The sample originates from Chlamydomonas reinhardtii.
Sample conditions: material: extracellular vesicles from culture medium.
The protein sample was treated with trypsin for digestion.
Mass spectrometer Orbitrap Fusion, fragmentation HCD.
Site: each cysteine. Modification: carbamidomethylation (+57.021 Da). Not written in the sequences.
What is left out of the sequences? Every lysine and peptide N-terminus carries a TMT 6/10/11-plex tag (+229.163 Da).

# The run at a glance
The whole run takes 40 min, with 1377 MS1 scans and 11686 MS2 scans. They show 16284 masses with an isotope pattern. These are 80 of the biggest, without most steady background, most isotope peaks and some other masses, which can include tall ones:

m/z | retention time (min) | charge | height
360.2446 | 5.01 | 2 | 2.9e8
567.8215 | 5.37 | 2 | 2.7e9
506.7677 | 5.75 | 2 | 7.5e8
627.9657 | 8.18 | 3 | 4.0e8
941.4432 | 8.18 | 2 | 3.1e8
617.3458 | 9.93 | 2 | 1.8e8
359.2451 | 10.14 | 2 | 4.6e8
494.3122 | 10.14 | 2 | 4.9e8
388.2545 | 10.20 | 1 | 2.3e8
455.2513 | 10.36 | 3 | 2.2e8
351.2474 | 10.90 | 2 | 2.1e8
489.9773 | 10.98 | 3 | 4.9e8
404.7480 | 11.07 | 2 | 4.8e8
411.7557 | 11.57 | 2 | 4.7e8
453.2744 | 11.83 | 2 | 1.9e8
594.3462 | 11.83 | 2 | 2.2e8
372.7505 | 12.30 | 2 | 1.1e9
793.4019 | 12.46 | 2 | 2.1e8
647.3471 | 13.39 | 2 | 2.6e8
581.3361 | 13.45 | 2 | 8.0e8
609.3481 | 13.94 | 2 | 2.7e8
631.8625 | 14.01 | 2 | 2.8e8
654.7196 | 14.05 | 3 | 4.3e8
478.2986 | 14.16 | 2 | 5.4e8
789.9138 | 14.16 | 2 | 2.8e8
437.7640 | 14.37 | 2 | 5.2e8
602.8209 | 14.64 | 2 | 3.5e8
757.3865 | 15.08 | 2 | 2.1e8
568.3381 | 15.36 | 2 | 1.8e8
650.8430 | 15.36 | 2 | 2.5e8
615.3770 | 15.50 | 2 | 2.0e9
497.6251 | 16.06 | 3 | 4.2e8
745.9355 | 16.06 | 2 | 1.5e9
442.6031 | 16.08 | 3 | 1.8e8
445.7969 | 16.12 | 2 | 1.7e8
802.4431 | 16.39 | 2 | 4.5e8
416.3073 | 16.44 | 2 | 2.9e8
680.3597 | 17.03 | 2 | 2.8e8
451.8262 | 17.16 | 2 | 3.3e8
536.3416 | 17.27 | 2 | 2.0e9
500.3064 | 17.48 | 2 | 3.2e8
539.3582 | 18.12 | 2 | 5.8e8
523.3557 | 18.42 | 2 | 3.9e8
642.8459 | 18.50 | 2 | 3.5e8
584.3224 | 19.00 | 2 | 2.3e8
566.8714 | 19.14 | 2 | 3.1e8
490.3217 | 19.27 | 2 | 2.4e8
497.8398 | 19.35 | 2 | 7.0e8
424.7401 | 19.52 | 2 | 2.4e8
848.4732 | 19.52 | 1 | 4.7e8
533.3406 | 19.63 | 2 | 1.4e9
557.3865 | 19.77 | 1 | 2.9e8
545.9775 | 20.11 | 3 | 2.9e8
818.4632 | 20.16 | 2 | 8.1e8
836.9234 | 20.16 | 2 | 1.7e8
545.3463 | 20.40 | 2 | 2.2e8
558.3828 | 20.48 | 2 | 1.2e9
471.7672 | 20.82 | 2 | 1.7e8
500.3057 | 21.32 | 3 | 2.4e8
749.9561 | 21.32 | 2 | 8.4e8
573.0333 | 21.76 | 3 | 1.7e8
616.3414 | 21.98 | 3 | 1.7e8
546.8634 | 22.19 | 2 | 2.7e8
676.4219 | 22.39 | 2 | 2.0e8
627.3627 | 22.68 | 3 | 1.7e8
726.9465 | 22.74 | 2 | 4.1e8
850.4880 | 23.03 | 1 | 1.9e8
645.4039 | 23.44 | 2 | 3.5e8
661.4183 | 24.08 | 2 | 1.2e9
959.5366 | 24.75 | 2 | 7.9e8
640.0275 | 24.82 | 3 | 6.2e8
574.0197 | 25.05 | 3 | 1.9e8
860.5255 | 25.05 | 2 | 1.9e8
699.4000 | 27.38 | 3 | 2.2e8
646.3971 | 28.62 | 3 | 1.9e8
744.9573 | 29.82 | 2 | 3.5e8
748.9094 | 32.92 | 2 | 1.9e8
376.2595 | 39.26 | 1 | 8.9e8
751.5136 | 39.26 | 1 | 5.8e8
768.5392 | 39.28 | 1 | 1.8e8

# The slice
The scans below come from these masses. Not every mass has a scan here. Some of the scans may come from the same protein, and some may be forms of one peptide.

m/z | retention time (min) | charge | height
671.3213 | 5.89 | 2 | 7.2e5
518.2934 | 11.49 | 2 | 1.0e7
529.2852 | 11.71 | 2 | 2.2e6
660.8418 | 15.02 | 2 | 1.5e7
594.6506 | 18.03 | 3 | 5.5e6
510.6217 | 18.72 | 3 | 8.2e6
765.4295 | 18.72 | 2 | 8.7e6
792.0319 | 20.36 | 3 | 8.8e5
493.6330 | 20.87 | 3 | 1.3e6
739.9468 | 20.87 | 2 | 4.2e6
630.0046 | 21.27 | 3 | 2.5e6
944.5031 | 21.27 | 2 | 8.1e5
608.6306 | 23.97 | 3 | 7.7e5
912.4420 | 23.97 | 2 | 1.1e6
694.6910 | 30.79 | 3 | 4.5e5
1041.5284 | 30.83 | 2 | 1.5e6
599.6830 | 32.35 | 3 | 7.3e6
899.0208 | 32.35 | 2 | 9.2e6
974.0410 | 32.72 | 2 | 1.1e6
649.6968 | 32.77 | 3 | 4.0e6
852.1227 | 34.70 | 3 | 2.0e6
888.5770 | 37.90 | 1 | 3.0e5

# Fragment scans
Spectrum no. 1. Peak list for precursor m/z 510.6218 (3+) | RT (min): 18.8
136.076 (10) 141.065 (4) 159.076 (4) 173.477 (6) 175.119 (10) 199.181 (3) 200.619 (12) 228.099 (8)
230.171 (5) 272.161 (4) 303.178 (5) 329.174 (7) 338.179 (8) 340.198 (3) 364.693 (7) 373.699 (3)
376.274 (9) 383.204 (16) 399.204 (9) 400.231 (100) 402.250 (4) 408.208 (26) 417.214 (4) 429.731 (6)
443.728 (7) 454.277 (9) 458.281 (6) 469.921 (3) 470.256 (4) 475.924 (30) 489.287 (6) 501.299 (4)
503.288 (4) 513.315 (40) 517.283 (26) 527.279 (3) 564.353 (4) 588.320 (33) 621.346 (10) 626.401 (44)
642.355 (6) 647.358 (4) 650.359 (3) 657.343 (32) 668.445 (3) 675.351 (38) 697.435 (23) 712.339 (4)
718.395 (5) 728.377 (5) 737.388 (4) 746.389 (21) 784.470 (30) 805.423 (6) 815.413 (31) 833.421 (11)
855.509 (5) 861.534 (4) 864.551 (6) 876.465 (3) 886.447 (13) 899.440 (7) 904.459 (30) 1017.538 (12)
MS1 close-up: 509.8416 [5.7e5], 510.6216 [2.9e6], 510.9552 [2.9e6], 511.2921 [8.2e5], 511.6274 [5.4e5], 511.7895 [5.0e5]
Best hit: ATDASASALLPGAR (prob. 99%)
Protein: Chitinase (CHLRE_10g458350v5, A0A2K3DBP7)
Peak identities: 175.119 -> y1, 303.178 -> y3, 400.231 -> y4, 200.619 -> y4++, 513.315 -> y5, 626.401 -> y6, 697.435 -> y7, 784.470 -> y8, 855.509 -> y9, 517.283 -> b3, 588.320 -> b4, 675.351 -> b5, 746.389 -> b6, 833.421 -> b7, 904.459 -> b8, 1017.538 -> b9, 383.204 -> y4-NH3, 657.343 -> b5-H2O, 728.377 -> b6-H2O, 815.413 -> b7-H2O, 886.447 -> b8-H2O, 489.287 -> a3, 647.358 -> a5, 718.395 -> a6, 805.423 -> a7, 876.465 -> a8, 141.065 -> int AS-H2O, 159.076 -> int AS, 272.161 -> int SAL, 230.171 -> tag ion

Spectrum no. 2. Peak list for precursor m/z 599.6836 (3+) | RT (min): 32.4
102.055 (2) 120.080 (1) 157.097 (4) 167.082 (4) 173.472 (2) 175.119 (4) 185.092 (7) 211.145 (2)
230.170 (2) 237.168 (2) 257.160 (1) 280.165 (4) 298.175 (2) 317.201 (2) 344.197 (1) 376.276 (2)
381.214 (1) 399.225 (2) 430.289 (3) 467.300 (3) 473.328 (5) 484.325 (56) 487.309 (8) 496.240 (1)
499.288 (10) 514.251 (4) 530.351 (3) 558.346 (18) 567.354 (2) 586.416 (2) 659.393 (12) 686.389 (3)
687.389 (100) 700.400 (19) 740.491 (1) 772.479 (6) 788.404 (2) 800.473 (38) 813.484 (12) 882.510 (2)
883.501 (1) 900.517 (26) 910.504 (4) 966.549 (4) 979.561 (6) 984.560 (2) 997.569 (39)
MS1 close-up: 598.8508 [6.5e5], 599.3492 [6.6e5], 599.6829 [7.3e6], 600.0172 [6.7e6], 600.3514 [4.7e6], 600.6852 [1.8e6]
Best hit: SLGAELPSLTDPLVR (prob. 99%)
Protein: Chitinase (CHLRE_10g458350v5, A0A2K3DBP7)
Peak identities: 175.119 -> y1, 484.325 -> y4, 700.400 -> y6, 813.484 -> y7, 900.517 -> y8, 997.569 -> y9, 499.288 -> y9++, 317.201 -> b1, 430.289 -> b2, 487.309 -> b3, 558.346 -> b4, 687.389 -> b5, 800.473 -> b6, 984.560 -> b8, 257.160 -> y2-NH3, 467.300 -> y4-NH3, 882.510 -> y8-H2O, 979.561 -> y9-H2O, 966.549 -> b8-H2O, 530.351 -> a4, 659.393 -> a5, 772.479 -> a6, 157.097 -> int PS-CO, 167.082 -> int PS-H2O, 185.092 -> int PS, 211.145 -> int LP, 280.165 -> int LPS-H2O, 298.175 -> int LPS, 399.225 -> int PSLT, 514.251 -> int PSLTD, 102.055 -> imm. E, 230.170 -> tag ion

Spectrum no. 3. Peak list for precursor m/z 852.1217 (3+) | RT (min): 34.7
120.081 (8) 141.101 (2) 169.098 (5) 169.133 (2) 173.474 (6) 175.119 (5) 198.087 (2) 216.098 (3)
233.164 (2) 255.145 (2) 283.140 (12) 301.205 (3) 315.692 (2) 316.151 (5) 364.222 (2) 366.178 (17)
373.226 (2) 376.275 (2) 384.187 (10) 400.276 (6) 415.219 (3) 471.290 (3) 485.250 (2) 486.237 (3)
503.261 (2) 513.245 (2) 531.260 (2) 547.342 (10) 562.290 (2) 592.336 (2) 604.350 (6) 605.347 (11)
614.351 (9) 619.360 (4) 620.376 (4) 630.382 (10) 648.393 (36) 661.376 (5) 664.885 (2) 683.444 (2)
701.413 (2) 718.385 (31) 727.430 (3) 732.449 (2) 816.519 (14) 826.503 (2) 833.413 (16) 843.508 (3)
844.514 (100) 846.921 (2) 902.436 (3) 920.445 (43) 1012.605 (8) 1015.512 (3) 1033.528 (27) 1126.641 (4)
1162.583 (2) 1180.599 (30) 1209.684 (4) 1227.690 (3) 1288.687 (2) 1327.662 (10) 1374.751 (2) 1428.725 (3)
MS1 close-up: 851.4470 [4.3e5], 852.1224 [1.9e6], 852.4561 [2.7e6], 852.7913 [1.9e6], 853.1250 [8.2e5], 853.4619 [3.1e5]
Best hit: AVFTPVPANTFFLSDGGGGTTLR (prob. 99%)
Protein: Chitinase (CHLRE_10g458350v5, A0A2K3DBP7)
Peak identities: 175.119 -> y1, 604.350 -> y6, 718.385 -> y8, 833.413 -> y9, 920.445 -> y10, 1033.528 -> y11, 1180.599 -> y12, 1327.662 -> y13, 1428.725 -> y14, 301.205 -> b1, 400.276 -> b2, 547.342 -> b3, 648.393 -> b4, 844.514 -> b6, 1012.605 -> b8, 1126.641 -> b9, 1227.690 -> b10, 1374.751 -> b11, 902.436 -> y10-H2O, 1015.512 -> y11-H2O, 1162.583 -> y12-H2O, 846.921 -> y17-H2O++, 630.382 -> b4-H2O, 727.430 -> b5-H2O, 826.503 -> b6-H2O, 1209.684 -> b10-H2O, 816.519 -> a6, 141.101 -> int PA-CO, 169.098 -> int PA, 198.087 -> int NT-H2O, 216.098 -> int NT, 283.140 -> int PAN, 316.151 -> int LSD, 384.187 -> int PANT, 531.260 -> int PANTF, 120.081 -> imm. F

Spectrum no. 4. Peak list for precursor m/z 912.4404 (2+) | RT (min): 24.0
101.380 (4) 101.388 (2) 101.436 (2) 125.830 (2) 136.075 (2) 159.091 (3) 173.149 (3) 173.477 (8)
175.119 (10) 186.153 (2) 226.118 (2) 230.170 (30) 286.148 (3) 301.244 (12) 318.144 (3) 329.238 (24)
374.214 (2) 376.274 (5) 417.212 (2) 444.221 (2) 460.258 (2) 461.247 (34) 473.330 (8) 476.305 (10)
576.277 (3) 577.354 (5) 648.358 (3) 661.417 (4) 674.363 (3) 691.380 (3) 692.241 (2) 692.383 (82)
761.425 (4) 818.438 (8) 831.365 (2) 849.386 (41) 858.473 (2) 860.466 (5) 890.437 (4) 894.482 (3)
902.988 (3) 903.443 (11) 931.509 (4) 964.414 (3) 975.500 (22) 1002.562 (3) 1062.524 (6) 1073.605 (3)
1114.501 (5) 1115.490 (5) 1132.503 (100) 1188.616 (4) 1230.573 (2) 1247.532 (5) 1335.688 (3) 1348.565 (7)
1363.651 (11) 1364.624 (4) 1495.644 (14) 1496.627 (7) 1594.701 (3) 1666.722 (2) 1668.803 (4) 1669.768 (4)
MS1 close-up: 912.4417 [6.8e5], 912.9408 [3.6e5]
Best hit: VFTDPADSWDSAQR (prob. 99%)
Protein: Chitinase (CHLRE_10g458350v5, A0A2K3DBP7)
Peak identities: 175.119 -> y1, 374.214 -> y3, 461.247 -> y4, 576.277 -> y5, 849.386 -> y7, 964.414 -> y8, 1132.503 -> y10, 1247.532 -> y11, 1348.565 -> y12, 1495.644 -> y13, 329.238 -> b1, 476.305 -> b2, 577.354 -> b3, 692.383 -> b4, 860.466 -> b6, 975.500 -> b7, 1062.524 -> b8, 1363.651 -> b10, 286.148 -> y2-NH3, 444.221 -> y4-NH3, 831.365 -> y7-H2O, 1114.501 -> y10-H2O, 674.363 -> b4-H2O, 301.244 -> a1, 903.443 -> prec-H2O++, 159.091 -> imm. W, 230.170 -> tag ion

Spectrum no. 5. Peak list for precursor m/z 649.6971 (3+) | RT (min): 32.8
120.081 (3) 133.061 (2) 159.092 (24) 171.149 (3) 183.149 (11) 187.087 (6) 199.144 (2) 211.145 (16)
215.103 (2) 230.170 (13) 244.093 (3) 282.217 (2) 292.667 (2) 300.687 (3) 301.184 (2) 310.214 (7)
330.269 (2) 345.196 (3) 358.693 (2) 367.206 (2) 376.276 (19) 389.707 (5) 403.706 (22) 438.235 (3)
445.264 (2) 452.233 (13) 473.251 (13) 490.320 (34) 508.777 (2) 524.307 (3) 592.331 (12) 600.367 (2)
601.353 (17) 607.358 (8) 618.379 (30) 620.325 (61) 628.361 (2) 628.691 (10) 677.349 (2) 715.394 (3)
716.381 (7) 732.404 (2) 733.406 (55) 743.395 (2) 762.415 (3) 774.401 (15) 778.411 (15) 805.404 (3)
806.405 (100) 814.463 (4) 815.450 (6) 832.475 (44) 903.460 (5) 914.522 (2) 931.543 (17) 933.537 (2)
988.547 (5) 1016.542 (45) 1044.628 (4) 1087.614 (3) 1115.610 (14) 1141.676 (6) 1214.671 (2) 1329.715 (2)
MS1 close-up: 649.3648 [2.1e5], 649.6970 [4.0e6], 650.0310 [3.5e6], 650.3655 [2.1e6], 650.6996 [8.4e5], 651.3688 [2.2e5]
Best hit: DQFWPLVVDQNK (prob. 99%)
Protein: Chitinase (CHLRE_10g458350v5, A0A2K3DBP7)
Peak identities: 376.276 -> y1, 490.320 -> y2, 618.379 -> y3, 733.406 -> y4, 367.206 -> y4++, 832.475 -> y5, 931.543 -> y6, 1044.628 -> y7, 1141.676 -> y8, 345.196 -> b1, 620.325 -> b3, 806.405 -> b4, 903.460 -> b5, 1016.542 -> b6, 1115.610 -> b7, 1214.671 -> b8, 1329.715 -> b9, 600.367 -> y3-H2O, 601.353 -> y3-NH3, 715.394 -> y4-H2O, 716.381 -> y4-NH3, 358.693 -> y4-NH3++, 814.463 -> y5-H2O, 815.450 -> y5-NH3, 914.522 -> y6-NH3, 445.264 -> a2, 592.331 -> a3, 778.411 -> a4, 988.547 -> a6, 1087.614 -> a7, 171.149 -> int VV-CO, 183.149 -> int PL-CO, 199.144 -> int VV, 211.145 -> int PL, 215.103 -> int VD, 244.093 -> int DQ, 310.214 -> int PLV, 524.307 -> int PLVVD, 120.081 -> imm. F, 159.092 -> imm. W, 230.170 -> tag ion

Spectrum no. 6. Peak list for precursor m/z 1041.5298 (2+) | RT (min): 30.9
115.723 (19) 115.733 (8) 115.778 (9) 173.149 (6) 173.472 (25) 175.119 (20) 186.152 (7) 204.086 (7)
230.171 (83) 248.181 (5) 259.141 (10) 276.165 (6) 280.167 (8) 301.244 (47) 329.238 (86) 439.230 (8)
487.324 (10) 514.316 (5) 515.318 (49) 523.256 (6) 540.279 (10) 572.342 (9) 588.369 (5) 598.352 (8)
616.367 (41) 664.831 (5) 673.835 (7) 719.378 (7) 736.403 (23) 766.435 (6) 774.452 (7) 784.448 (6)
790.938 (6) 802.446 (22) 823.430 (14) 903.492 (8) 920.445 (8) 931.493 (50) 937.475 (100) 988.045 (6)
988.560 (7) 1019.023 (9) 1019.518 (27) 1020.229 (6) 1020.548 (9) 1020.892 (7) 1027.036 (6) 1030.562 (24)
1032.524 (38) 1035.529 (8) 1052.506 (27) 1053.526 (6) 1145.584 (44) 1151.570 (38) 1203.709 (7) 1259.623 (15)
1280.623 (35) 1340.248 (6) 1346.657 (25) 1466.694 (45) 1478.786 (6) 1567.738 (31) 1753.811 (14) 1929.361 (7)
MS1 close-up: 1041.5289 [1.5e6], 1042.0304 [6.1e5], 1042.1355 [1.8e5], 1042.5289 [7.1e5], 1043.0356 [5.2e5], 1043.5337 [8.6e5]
Best hit: VWTWEVDNSPVTYTR (prob. 99%)
Protein: Chitinase (CHLRE_10g458350v5, A0A2K3DBP7)
Peak identities: 175.119 -> y1, 276.165 -> y2, 439.230 -> y3, 540.279 -> y4, 736.403 -> y6, 823.430 -> y7, 937.475 -> y8, 1052.506 -> y9, 1151.570 -> y10, 1280.623 -> y11, 1466.694 -> y12, 1567.738 -> y13, 1753.811 -> y14, 329.238 -> b1, 515.318 -> b2, 616.367 -> b3, 802.446 -> b4, 931.493 -> b5, 1030.562 -> b6, 1145.584 -> b7, 1259.623 -> b8, 1346.657 -> b9, 259.141 -> y2-NH3, 523.256 -> y4-NH3, 719.378 -> y6-NH3, 920.445 -> y8-NH3, 598.352 -> b3-H2O, 301.244 -> a1, 487.324 -> a2, 588.369 -> a3, 774.452 -> a4, 903.492 -> a5, 1032.524 -> prec-H2O++, 230.171 -> tag ion

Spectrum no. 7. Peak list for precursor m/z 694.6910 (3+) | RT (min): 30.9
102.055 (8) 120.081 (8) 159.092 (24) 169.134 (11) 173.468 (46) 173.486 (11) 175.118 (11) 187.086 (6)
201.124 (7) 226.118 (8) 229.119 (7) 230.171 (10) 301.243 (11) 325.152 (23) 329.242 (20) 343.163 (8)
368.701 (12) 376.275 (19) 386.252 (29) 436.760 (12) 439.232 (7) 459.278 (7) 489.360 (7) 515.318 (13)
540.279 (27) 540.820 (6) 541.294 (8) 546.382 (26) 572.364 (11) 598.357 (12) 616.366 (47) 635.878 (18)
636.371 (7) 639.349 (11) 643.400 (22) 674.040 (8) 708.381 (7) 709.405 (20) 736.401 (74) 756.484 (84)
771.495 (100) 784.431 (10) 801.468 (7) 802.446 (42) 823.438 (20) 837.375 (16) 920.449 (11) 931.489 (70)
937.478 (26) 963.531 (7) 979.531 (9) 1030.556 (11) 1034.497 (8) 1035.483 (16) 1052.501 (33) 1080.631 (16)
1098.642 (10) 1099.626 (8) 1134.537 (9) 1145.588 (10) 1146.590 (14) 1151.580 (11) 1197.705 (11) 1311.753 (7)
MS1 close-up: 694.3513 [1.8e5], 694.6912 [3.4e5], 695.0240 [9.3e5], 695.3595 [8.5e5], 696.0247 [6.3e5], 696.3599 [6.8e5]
Same neutral mass as scan 6, at another charge and at about the same time. Recurring here: scan 6's y1, y3, y4, y6, y7, y8, y9 and y10.
Best hit: VWTWEVDNSPVTYTR (prob. 99%)
Protein: Chitinase (CHLRE_10g458350v5, A0A2K3DBP7)
Peak identities: 175.118 -> y1, 439.232 -> y3, 540.279 -> y4, 639.349 -> y5, 736.401 -> y6, 368.701 -> y6++, 823.438 -> y7, 937.478 -> y8, 1052.501 -> y9, 1151.580 -> y10, 329.242 -> b1, 515.318 -> b2, 616.366 -> b3, 802.446 -> b4, 931.489 -> b5, 1030.556 -> b6, 1145.588 -> b7, 920.449 -> y8-NH3, 1034.497 -> y9-H2O, 1035.483 -> y9-NH3, 1134.537 -> y10-NH3, 598.357 -> b3-H2O, 784.431 -> b4-H2O, 301.243 -> a1, 201.124 -> int VT, 229.119 -> int EV, 102.055 -> imm. E, 159.092 -> imm. W, 230.171 -> tag ion
Probable second peptide in the scan: QTIALPSGTVIPQGLK, charge 3, m/z 694.43; its peaks: 376.275 -> y1, 459.278 -> b2, 489.360 -> y2, 546.382 -> y3, 572.364 -> b3, 643.400 -> b4, 756.484 -> b5, 771.495 -> y5, 1098.642 -> b9, 1197.705 -> b10

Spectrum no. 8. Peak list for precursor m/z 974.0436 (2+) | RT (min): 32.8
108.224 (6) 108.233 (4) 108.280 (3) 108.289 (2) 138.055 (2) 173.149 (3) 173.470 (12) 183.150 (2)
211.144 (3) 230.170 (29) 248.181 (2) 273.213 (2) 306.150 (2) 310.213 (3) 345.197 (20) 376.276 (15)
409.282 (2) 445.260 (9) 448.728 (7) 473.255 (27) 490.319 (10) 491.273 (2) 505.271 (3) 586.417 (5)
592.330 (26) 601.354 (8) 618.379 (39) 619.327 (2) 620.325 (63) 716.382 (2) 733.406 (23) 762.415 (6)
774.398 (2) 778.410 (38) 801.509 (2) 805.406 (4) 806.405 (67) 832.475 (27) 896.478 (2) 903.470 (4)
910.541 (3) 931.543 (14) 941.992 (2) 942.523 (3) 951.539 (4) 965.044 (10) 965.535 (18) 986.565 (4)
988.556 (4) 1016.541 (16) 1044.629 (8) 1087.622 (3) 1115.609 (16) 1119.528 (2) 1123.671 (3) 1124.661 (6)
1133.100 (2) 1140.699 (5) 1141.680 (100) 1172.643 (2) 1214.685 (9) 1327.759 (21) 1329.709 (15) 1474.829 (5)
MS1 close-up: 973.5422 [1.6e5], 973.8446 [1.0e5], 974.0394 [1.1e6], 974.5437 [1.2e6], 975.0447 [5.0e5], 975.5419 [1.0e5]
Same neutral mass as scan 5, at another charge and at about the same time. The peaks in common include scan 5's y1, y2, y3, y4, y5, y6, y7 and y8.
Best hit: DQFWPLVVDQNK (prob. 99%)
Protein: Chitinase (CHLRE_10g458350v5, A0A2K3DBP7)
Peak identities: 376.276 -> y1, 490.319 -> y2, 618.379 -> y3, 733.406 -> y4, 832.475 -> y5, 931.543 -> y6, 1044.629 -> y7, 1141.680 -> y8, 1327.759 -> y9, 1474.829 -> y10, 345.197 -> b1, 473.255 -> b2, 620.325 -> b3, 806.405 -> b4, 1016.541 -> b6, 1115.609 -> b7, 1214.685 -> b8, 1329.709 -> b9, 601.354 -> y3-NH3, 716.382 -> y4-NH3, 1123.671 -> y8-H2O, 1124.661 -> y8-NH3, 445.260 -> a2, 592.330 -> a3, 778.410 -> a4, 1087.622 -> a7, 965.044 -> prec-H2O++, 965.535 -> prec-NH3++, 183.150 -> int PL-CO, 211.144 -> int PL, 310.213 -> int PLV, 409.282 -> int PLVV, 230.170 -> tag ion

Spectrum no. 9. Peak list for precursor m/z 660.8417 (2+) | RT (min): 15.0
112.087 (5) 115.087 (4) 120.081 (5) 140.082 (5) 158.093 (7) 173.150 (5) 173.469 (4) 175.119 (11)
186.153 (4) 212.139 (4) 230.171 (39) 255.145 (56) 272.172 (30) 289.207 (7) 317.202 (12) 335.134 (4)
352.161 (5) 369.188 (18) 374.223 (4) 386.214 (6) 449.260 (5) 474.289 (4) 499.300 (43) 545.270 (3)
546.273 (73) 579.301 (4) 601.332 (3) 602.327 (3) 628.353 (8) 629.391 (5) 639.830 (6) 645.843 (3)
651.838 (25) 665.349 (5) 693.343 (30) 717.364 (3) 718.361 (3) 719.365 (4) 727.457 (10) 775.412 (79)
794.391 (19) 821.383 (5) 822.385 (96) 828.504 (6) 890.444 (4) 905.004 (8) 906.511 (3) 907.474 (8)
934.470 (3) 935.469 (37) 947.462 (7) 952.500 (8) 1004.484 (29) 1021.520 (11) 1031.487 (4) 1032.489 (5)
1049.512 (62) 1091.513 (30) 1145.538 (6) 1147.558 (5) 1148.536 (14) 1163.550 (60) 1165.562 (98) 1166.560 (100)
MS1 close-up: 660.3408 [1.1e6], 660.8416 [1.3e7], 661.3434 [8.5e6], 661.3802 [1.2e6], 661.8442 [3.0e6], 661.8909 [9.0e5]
Best hit: SGGDFELNPR (prob. 99%)
Protein: Chitinase (CHLRE_10g458350v5, A0A2K3DBP7)
Peak identities: 175.119 -> y1, 272.172 -> y2, 386.214 -> y3, 499.300 -> y4, 775.412 -> y6, 890.444 -> y7, 947.462 -> y8, 1004.484 -> y9, 317.202 -> b1, 374.223 -> b2, 546.273 -> b4, 693.343 -> b5, 822.385 -> b6, 935.469 -> b7, 1049.512 -> b8, 158.093 -> y1-NH3, 255.145 -> y2-NH3, 369.188 -> y3-NH3, 1032.489 -> b8-NH3, 289.207 -> a1, 665.349 -> a5, 794.391 -> a6, 907.474 -> a7, 1021.520 -> a8, 651.838 -> prec-H2O++, 112.087 -> imm. R-NH3, 120.081 -> imm. F, 230.171 -> tag ion

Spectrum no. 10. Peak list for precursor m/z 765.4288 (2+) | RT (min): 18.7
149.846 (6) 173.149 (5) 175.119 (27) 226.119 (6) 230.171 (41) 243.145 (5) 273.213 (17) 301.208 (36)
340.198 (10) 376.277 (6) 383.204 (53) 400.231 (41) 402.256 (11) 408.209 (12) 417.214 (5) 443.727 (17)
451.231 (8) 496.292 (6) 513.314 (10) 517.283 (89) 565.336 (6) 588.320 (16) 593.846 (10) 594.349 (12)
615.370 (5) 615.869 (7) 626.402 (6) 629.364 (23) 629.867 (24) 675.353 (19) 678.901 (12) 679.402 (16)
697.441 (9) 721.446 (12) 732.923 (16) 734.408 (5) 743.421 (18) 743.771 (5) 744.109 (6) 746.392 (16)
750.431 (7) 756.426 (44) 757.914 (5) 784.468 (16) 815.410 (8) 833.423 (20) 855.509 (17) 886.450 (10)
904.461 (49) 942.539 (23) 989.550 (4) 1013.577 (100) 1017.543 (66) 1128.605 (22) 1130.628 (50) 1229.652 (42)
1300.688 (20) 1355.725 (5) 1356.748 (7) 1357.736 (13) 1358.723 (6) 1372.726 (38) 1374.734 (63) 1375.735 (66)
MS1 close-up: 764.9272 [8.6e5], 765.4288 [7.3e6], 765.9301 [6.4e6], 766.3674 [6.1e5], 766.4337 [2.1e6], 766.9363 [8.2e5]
The same neutral mass as scan 1, in a different charge state and at about the same time. The peaks in common include scan 1's b9, y1, y4, y5, y6, y7, y8 and y9.
Best hit: ATDASASALLPGAR (prob. 99%)
Protein: Chitinase (CHLRE_10g458350v5, A0A2K3DBP7)
Peak identities: 175.119 -> y1, 400.231 -> y4, 513.314 -> y5, 626.402 -> y6, 697.441 -> y7, 784.468 -> y8, 855.509 -> y9, 942.539 -> y10, 1013.577 -> y11, 1128.605 -> y12, 1229.652 -> y13, 301.208 -> b1, 402.256 -> b2, 517.283 -> b3, 588.320 -> b4, 675.353 -> b5, 746.392 -> b6, 833.423 -> b7, 904.461 -> b8, 1017.543 -> b9, 1130.628 -> b10, 383.204 -> y4-NH3, 496.292 -> y5-NH3, 815.410 -> b7-H2O, 886.450 -> b8-H2O, 273.213 -> a1, 989.550 -> a9, 756.426 -> prec-H2O++, 226.119 -> int PGA, 230.171 -> tag ion

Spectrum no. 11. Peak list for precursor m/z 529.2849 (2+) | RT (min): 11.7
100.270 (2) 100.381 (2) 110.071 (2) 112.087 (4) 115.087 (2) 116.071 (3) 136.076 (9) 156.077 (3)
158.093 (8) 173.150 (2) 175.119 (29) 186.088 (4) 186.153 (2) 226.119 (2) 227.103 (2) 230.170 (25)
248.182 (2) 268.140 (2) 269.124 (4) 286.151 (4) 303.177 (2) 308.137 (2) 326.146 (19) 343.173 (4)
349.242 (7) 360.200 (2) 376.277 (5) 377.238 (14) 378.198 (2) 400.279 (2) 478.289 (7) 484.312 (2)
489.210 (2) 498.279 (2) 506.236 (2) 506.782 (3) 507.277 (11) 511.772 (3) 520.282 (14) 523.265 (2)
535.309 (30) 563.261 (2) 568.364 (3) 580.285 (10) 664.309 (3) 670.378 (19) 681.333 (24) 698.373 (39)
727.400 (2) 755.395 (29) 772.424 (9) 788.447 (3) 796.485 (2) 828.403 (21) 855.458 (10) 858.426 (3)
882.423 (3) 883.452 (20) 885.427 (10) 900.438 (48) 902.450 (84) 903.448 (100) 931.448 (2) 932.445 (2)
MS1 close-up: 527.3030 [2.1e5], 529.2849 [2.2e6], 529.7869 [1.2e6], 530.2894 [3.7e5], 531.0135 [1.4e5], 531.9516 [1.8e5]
Best hit: FTGYGQR (prob. 99%)
Protein: Chitinase (CHLRE_10g458350v5, A0A2K3DBP7)
Peak identities: 175.119 -> y1, 303.177 -> y2, 360.200 -> y3, 523.265 -> y4, 580.285 -> y5, 681.333 -> y6, 377.238 -> b1, 478.289 -> b2, 535.309 -> b3, 698.373 -> b4, 755.395 -> b5, 883.452 -> b6, 158.093 -> y1-NH3, 286.151 -> y2-NH3, 343.173 -> y3-NH3, 506.236 -> y4-NH3, 563.261 -> y5-NH3, 664.309 -> y6-NH3, 349.242 -> a1, 670.378 -> a4, 727.400 -> a5, 855.458 -> a6, 520.282 -> prec-H2O++, 112.087 -> imm. R-NH3, 136.076 -> imm. Y, 230.170 -> tag ion

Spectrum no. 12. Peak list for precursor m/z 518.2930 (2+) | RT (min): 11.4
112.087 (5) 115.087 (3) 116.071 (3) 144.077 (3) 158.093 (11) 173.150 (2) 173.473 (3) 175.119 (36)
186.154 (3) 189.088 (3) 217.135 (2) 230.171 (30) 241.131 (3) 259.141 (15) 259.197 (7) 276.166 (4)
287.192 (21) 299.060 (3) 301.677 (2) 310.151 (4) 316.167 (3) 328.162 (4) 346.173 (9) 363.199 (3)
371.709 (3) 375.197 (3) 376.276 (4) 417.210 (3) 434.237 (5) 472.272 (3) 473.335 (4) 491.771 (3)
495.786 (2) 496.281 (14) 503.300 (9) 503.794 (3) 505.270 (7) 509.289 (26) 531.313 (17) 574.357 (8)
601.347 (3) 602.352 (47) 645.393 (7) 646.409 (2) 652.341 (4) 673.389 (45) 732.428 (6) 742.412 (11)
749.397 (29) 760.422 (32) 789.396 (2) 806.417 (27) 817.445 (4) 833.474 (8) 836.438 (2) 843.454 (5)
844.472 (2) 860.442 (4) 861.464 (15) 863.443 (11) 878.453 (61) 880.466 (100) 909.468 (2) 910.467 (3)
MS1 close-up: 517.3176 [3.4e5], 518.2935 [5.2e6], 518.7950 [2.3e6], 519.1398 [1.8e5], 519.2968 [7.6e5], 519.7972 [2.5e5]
Best hit: GPFAASTR (prob. 99%)
Protein: Chitinase (CHLRE_10g458350v5, A0A2K3DBP7)
Peak identities: 175.119 -> y1, 276.166 -> y2, 363.199 -> y3, 434.237 -> y4, 505.270 -> y5, 652.341 -> y6, 749.397 -> y7, 375.197 -> y7++, 287.192 -> b1, 531.313 -> b3, 602.352 -> b4, 673.389 -> b5, 760.422 -> b6, 861.464 -> b7, 158.093 -> y1-NH3, 259.141 -> y2-NH3, 346.173 -> y3-NH3, 417.210 -> y4-NH3, 742.412 -> b6-H2O, 843.454 -> b7-H2O, 259.197 -> a1, 574.357 -> a4, 645.393 -> a5, 732.428 -> a6, 833.474 -> a7, 509.289 -> prec-H2O++, 189.088 -> int ST, 316.167 -> int PFA, 112.087 -> imm. R-NH3, 230.171 -> tag ion

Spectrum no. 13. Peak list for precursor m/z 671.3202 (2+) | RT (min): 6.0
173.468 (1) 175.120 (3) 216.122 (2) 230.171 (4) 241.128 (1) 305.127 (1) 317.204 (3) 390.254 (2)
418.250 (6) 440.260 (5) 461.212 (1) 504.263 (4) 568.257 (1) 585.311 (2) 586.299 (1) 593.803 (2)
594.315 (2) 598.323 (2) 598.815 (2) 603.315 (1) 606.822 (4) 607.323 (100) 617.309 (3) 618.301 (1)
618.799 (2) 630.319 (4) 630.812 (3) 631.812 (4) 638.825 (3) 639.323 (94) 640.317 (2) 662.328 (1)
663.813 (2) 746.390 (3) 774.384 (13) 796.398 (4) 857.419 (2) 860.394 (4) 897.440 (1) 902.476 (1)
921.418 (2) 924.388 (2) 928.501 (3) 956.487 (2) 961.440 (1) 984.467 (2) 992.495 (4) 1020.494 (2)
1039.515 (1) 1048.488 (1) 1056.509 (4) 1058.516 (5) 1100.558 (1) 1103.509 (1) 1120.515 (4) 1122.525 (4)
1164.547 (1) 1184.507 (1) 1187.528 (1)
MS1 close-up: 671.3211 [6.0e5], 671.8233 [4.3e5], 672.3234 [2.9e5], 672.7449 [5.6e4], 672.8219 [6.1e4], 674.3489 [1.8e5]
Best hit: STPSGDM[+15.9949]VM[+15.9949]R (prob. 90%)
Protein: Chitinase (CHLRE_10g458350v5, A0A2K3DBP7)
Peak identities: 175.120 -> y1, 568.257 -> y4, 924.388 -> y8, 317.204 -> b1, 418.250 -> b2, 774.384 -> b6, 921.418 -> b7, 1020.494 -> b8, 305.127 -> y2-NH3, 504.263 -> y4-CH4SO, 860.394 -> y8-CH4SO, 961.440 -> y9-CH4SO, 857.419 -> b7-CH4SO, 956.487 -> b8-CH4SO, 390.254 -> a2, 746.390 -> a6, 992.495 -> a8, 639.323 -> prec-CH4SO++, 662.328 -> prec-H2O++, 230.171 -> tag ion

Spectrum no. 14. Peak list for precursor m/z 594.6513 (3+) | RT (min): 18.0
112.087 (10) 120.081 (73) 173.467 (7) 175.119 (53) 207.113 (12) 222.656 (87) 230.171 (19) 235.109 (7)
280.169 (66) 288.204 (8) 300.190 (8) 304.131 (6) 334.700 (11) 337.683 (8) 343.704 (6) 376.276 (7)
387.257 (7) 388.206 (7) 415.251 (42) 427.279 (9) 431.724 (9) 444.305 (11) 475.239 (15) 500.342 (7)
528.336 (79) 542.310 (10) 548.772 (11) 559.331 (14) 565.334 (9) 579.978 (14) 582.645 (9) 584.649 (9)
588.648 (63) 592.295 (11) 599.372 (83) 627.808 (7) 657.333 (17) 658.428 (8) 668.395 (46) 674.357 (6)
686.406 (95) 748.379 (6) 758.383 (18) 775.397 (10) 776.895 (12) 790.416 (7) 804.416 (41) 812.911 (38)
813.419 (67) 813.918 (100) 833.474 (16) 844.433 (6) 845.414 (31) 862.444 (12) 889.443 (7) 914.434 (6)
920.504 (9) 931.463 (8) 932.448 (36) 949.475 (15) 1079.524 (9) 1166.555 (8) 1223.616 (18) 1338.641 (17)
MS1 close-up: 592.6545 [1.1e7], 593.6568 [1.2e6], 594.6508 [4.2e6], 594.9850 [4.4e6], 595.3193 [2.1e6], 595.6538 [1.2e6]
Best hit: GGALASFSSTDDLRR (prob. 99%)
Protein: Chitinase (CHLRE_10g458350v5, A0A2K3DBP7)
Peak identities: 175.119 -> y1, 444.305 -> y3, 222.656 -> y3++, 559.331 -> y4, 280.169 -> y4++, 674.357 -> y5, 337.683 -> y5++, 388.206 -> y6++, 862.444 -> y7, 431.724 -> y7++, 949.475 -> y8, 475.239 -> y8++, 548.772 -> y9++, 592.295 -> y10++, 627.808 -> y11++, 748.379 -> y14++, 415.251 -> b3, 528.336 -> b4, 599.372 -> b5, 686.406 -> b6, 833.474 -> b7, 920.504 -> b8, 1223.616 -> b11, 1338.641 -> b12, 804.416 -> b14++, 427.279 -> y3-NH3, 542.310 -> y4-NH3, 657.333 -> y5-NH3, 758.383 -> y6-NH3, 844.433 -> y7-H2O, 845.414 -> y7-NH3, 931.463 -> y8-H2O, 932.448 -> y8-NH3, 1166.555 -> y10-NH3, 668.395 -> b6-H2O, 387.257 -> a3, 500.342 -> a4, 588.648 -> prec-H2O+++, 207.113 -> int SF-CO, 235.109 -> int SF, 112.087 -> imm. R-NH3, 120.081 -> imm. F, 230.171 -> tag ion

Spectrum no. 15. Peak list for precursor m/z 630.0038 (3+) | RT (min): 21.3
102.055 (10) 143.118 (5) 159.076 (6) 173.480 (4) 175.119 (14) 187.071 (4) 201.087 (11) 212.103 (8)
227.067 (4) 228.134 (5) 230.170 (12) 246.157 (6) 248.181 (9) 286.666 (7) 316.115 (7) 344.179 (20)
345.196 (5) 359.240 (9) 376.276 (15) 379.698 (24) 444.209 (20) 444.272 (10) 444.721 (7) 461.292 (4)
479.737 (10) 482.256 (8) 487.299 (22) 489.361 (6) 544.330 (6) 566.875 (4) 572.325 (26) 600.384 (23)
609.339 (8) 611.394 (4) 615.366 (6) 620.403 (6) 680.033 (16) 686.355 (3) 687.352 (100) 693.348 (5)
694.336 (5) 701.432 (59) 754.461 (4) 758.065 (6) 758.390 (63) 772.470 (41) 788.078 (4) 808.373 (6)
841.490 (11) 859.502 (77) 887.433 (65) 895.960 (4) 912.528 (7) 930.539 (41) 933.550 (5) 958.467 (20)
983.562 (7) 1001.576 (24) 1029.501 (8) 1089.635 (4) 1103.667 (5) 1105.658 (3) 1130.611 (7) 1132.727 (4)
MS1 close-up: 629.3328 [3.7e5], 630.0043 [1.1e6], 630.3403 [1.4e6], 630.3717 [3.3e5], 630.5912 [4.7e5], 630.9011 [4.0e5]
Best hit: DVQDAEAASATIQIAR (prob. 99%)
Protein: Chitinase (CHLRE_10g458350v5, A0A2K3DBP7)
Peak identities: 175.119 -> y1, 246.157 -> y2, 359.240 -> y3, 487.299 -> y4, 600.384 -> y5, 701.432 -> y6, 772.470 -> y7, 859.502 -> y8, 930.539 -> y9, 1001.576 -> y10, 1130.611 -> y11, 482.256 -> y14+++, 345.196 -> b1, 572.325 -> b3, 687.352 -> b4, 758.390 -> b5, 887.433 -> b6, 958.467 -> b7, 1029.501 -> b8, 754.461 -> y7-H2O, 841.490 -> y8-H2O, 912.528 -> y9-H2O, 983.562 -> y10-H2O, 544.330 -> a3, 159.076 -> int AS, 187.071 -> int DA, 201.087 -> int AE, 228.134 -> int VQ, 316.115 -> int DAE, 102.055 -> imm. E, 230.170 -> tag ion

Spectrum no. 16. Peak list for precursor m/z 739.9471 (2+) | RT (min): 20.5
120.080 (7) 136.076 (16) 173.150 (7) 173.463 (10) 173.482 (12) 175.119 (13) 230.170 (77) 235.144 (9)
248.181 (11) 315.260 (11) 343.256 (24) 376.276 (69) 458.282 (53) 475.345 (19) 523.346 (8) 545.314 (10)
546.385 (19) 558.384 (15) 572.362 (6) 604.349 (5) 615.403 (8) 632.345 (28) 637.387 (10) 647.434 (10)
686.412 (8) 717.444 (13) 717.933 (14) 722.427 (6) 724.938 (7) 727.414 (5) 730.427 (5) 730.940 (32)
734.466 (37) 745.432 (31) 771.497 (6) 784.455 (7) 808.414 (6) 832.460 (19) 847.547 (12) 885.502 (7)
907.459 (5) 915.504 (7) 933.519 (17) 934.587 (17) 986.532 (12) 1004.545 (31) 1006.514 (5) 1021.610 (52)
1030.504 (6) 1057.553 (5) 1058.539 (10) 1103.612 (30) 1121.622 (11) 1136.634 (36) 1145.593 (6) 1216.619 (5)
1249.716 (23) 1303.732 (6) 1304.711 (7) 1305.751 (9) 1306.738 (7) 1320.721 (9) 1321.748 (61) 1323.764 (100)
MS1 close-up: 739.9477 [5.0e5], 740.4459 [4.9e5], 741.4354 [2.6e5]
Best hit: LDSSISTAVK (prob. 99%)
Protein: Chitinase (CHLRE_10g458350v5, A0A2K3DBP7)
Peak identities: 376.276 -> y1, 475.345 -> y2, 546.385 -> y3, 647.434 -> y4, 734.466 -> y5, 847.547 -> y6, 934.587 -> y7, 1021.610 -> y8, 1136.634 -> y9, 343.256 -> b1, 458.282 -> b2, 545.314 -> b3, 632.345 -> b4, 745.432 -> b5, 832.460 -> b6, 933.519 -> b7, 1004.545 -> b8, 1103.612 -> b9, 717.444 -> y5-NH3, 727.414 -> b5-H2O, 915.504 -> b7-H2O, 986.532 -> b8-H2O, 315.260 -> a1, 604.349 -> a4, 730.940 -> prec-H2O++, 230.170 -> tag ion

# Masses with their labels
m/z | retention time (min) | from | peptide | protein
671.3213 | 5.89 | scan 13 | STPSGDM[+15.9949]VM[+15.9949]R | Chitinase (A0A2K3DBP7)
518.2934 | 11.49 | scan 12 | GPFAASTR | Chitinase (A0A2K3DBP7)
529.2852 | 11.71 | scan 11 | FTGYGQR | Chitinase (A0A2K3DBP7)
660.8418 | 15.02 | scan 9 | SGGDFELNPR | Chitinase (A0A2K3DBP7)
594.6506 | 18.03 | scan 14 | GGALASFSSTDDLRR | Chitinase (A0A2K3DBP7)
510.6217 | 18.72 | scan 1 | ATDASASALLPGAR | Chitinase (A0A2K3DBP7)
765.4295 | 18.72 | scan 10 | ATDASASALLPGAR | Chitinase (A0A2K3DBP7)
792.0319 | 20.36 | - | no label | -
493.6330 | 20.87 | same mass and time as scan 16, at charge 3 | LDSSISTAVK | Chitinase (A0A2K3DBP7)
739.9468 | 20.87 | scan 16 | LDSSISTAVK | Chitinase (A0A2K3DBP7)
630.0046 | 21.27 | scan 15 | DVQDAEAASATIQIAR | Chitinase (A0A2K3DBP7)
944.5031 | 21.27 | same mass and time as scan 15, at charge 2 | DVQDAEAASATIQIAR | Chitinase (A0A2K3DBP7)
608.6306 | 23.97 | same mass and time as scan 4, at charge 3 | VFTDPADSWDSAQR | Chitinase (A0A2K3DBP7)
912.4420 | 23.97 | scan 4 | VFTDPADSWDSAQR | Chitinase (A0A2K3DBP7)
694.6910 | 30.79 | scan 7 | VWTWEVDNSPVTYTR | Chitinase (A0A2K3DBP7)
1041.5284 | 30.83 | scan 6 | VWTWEVDNSPVTYTR | Chitinase (A0A2K3DBP7)
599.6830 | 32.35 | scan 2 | SLGAELPSLTDPLVR | Chitinase (A0A2K3DBP7)
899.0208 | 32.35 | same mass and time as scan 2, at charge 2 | SLGAELPSLTDPLVR | Chitinase (A0A2K3DBP7)
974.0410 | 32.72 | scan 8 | DQFWPLVVDQNK | Chitinase (A0A2K3DBP7)
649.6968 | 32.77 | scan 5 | DQFWPLVVDQNK | Chitinase (A0A2K3DBP7)
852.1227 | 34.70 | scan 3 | AVFTPVPANTFFLSDGGGGTTLR | Chitinase (A0A2K3DBP7)
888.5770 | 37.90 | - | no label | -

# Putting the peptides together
- Scans 1, 2, 3, 4, 5, 6, 7, 8, 9, 10, 11, 12, 13, 14, 15 and 16: 13 peptides of Chitinase (CHLRE_10g458350v5, A0A2K3DBP7). These scans cover residues 1543-1557, 3279-3293, 3488-3501, 3706-3728, 3808-3814, 4549-4564, 4885-4899, 5207-5220, 6072-6083, 6314-6323, 7323-7332, 7724-7733 and 8244-8251 of its 9051 residues.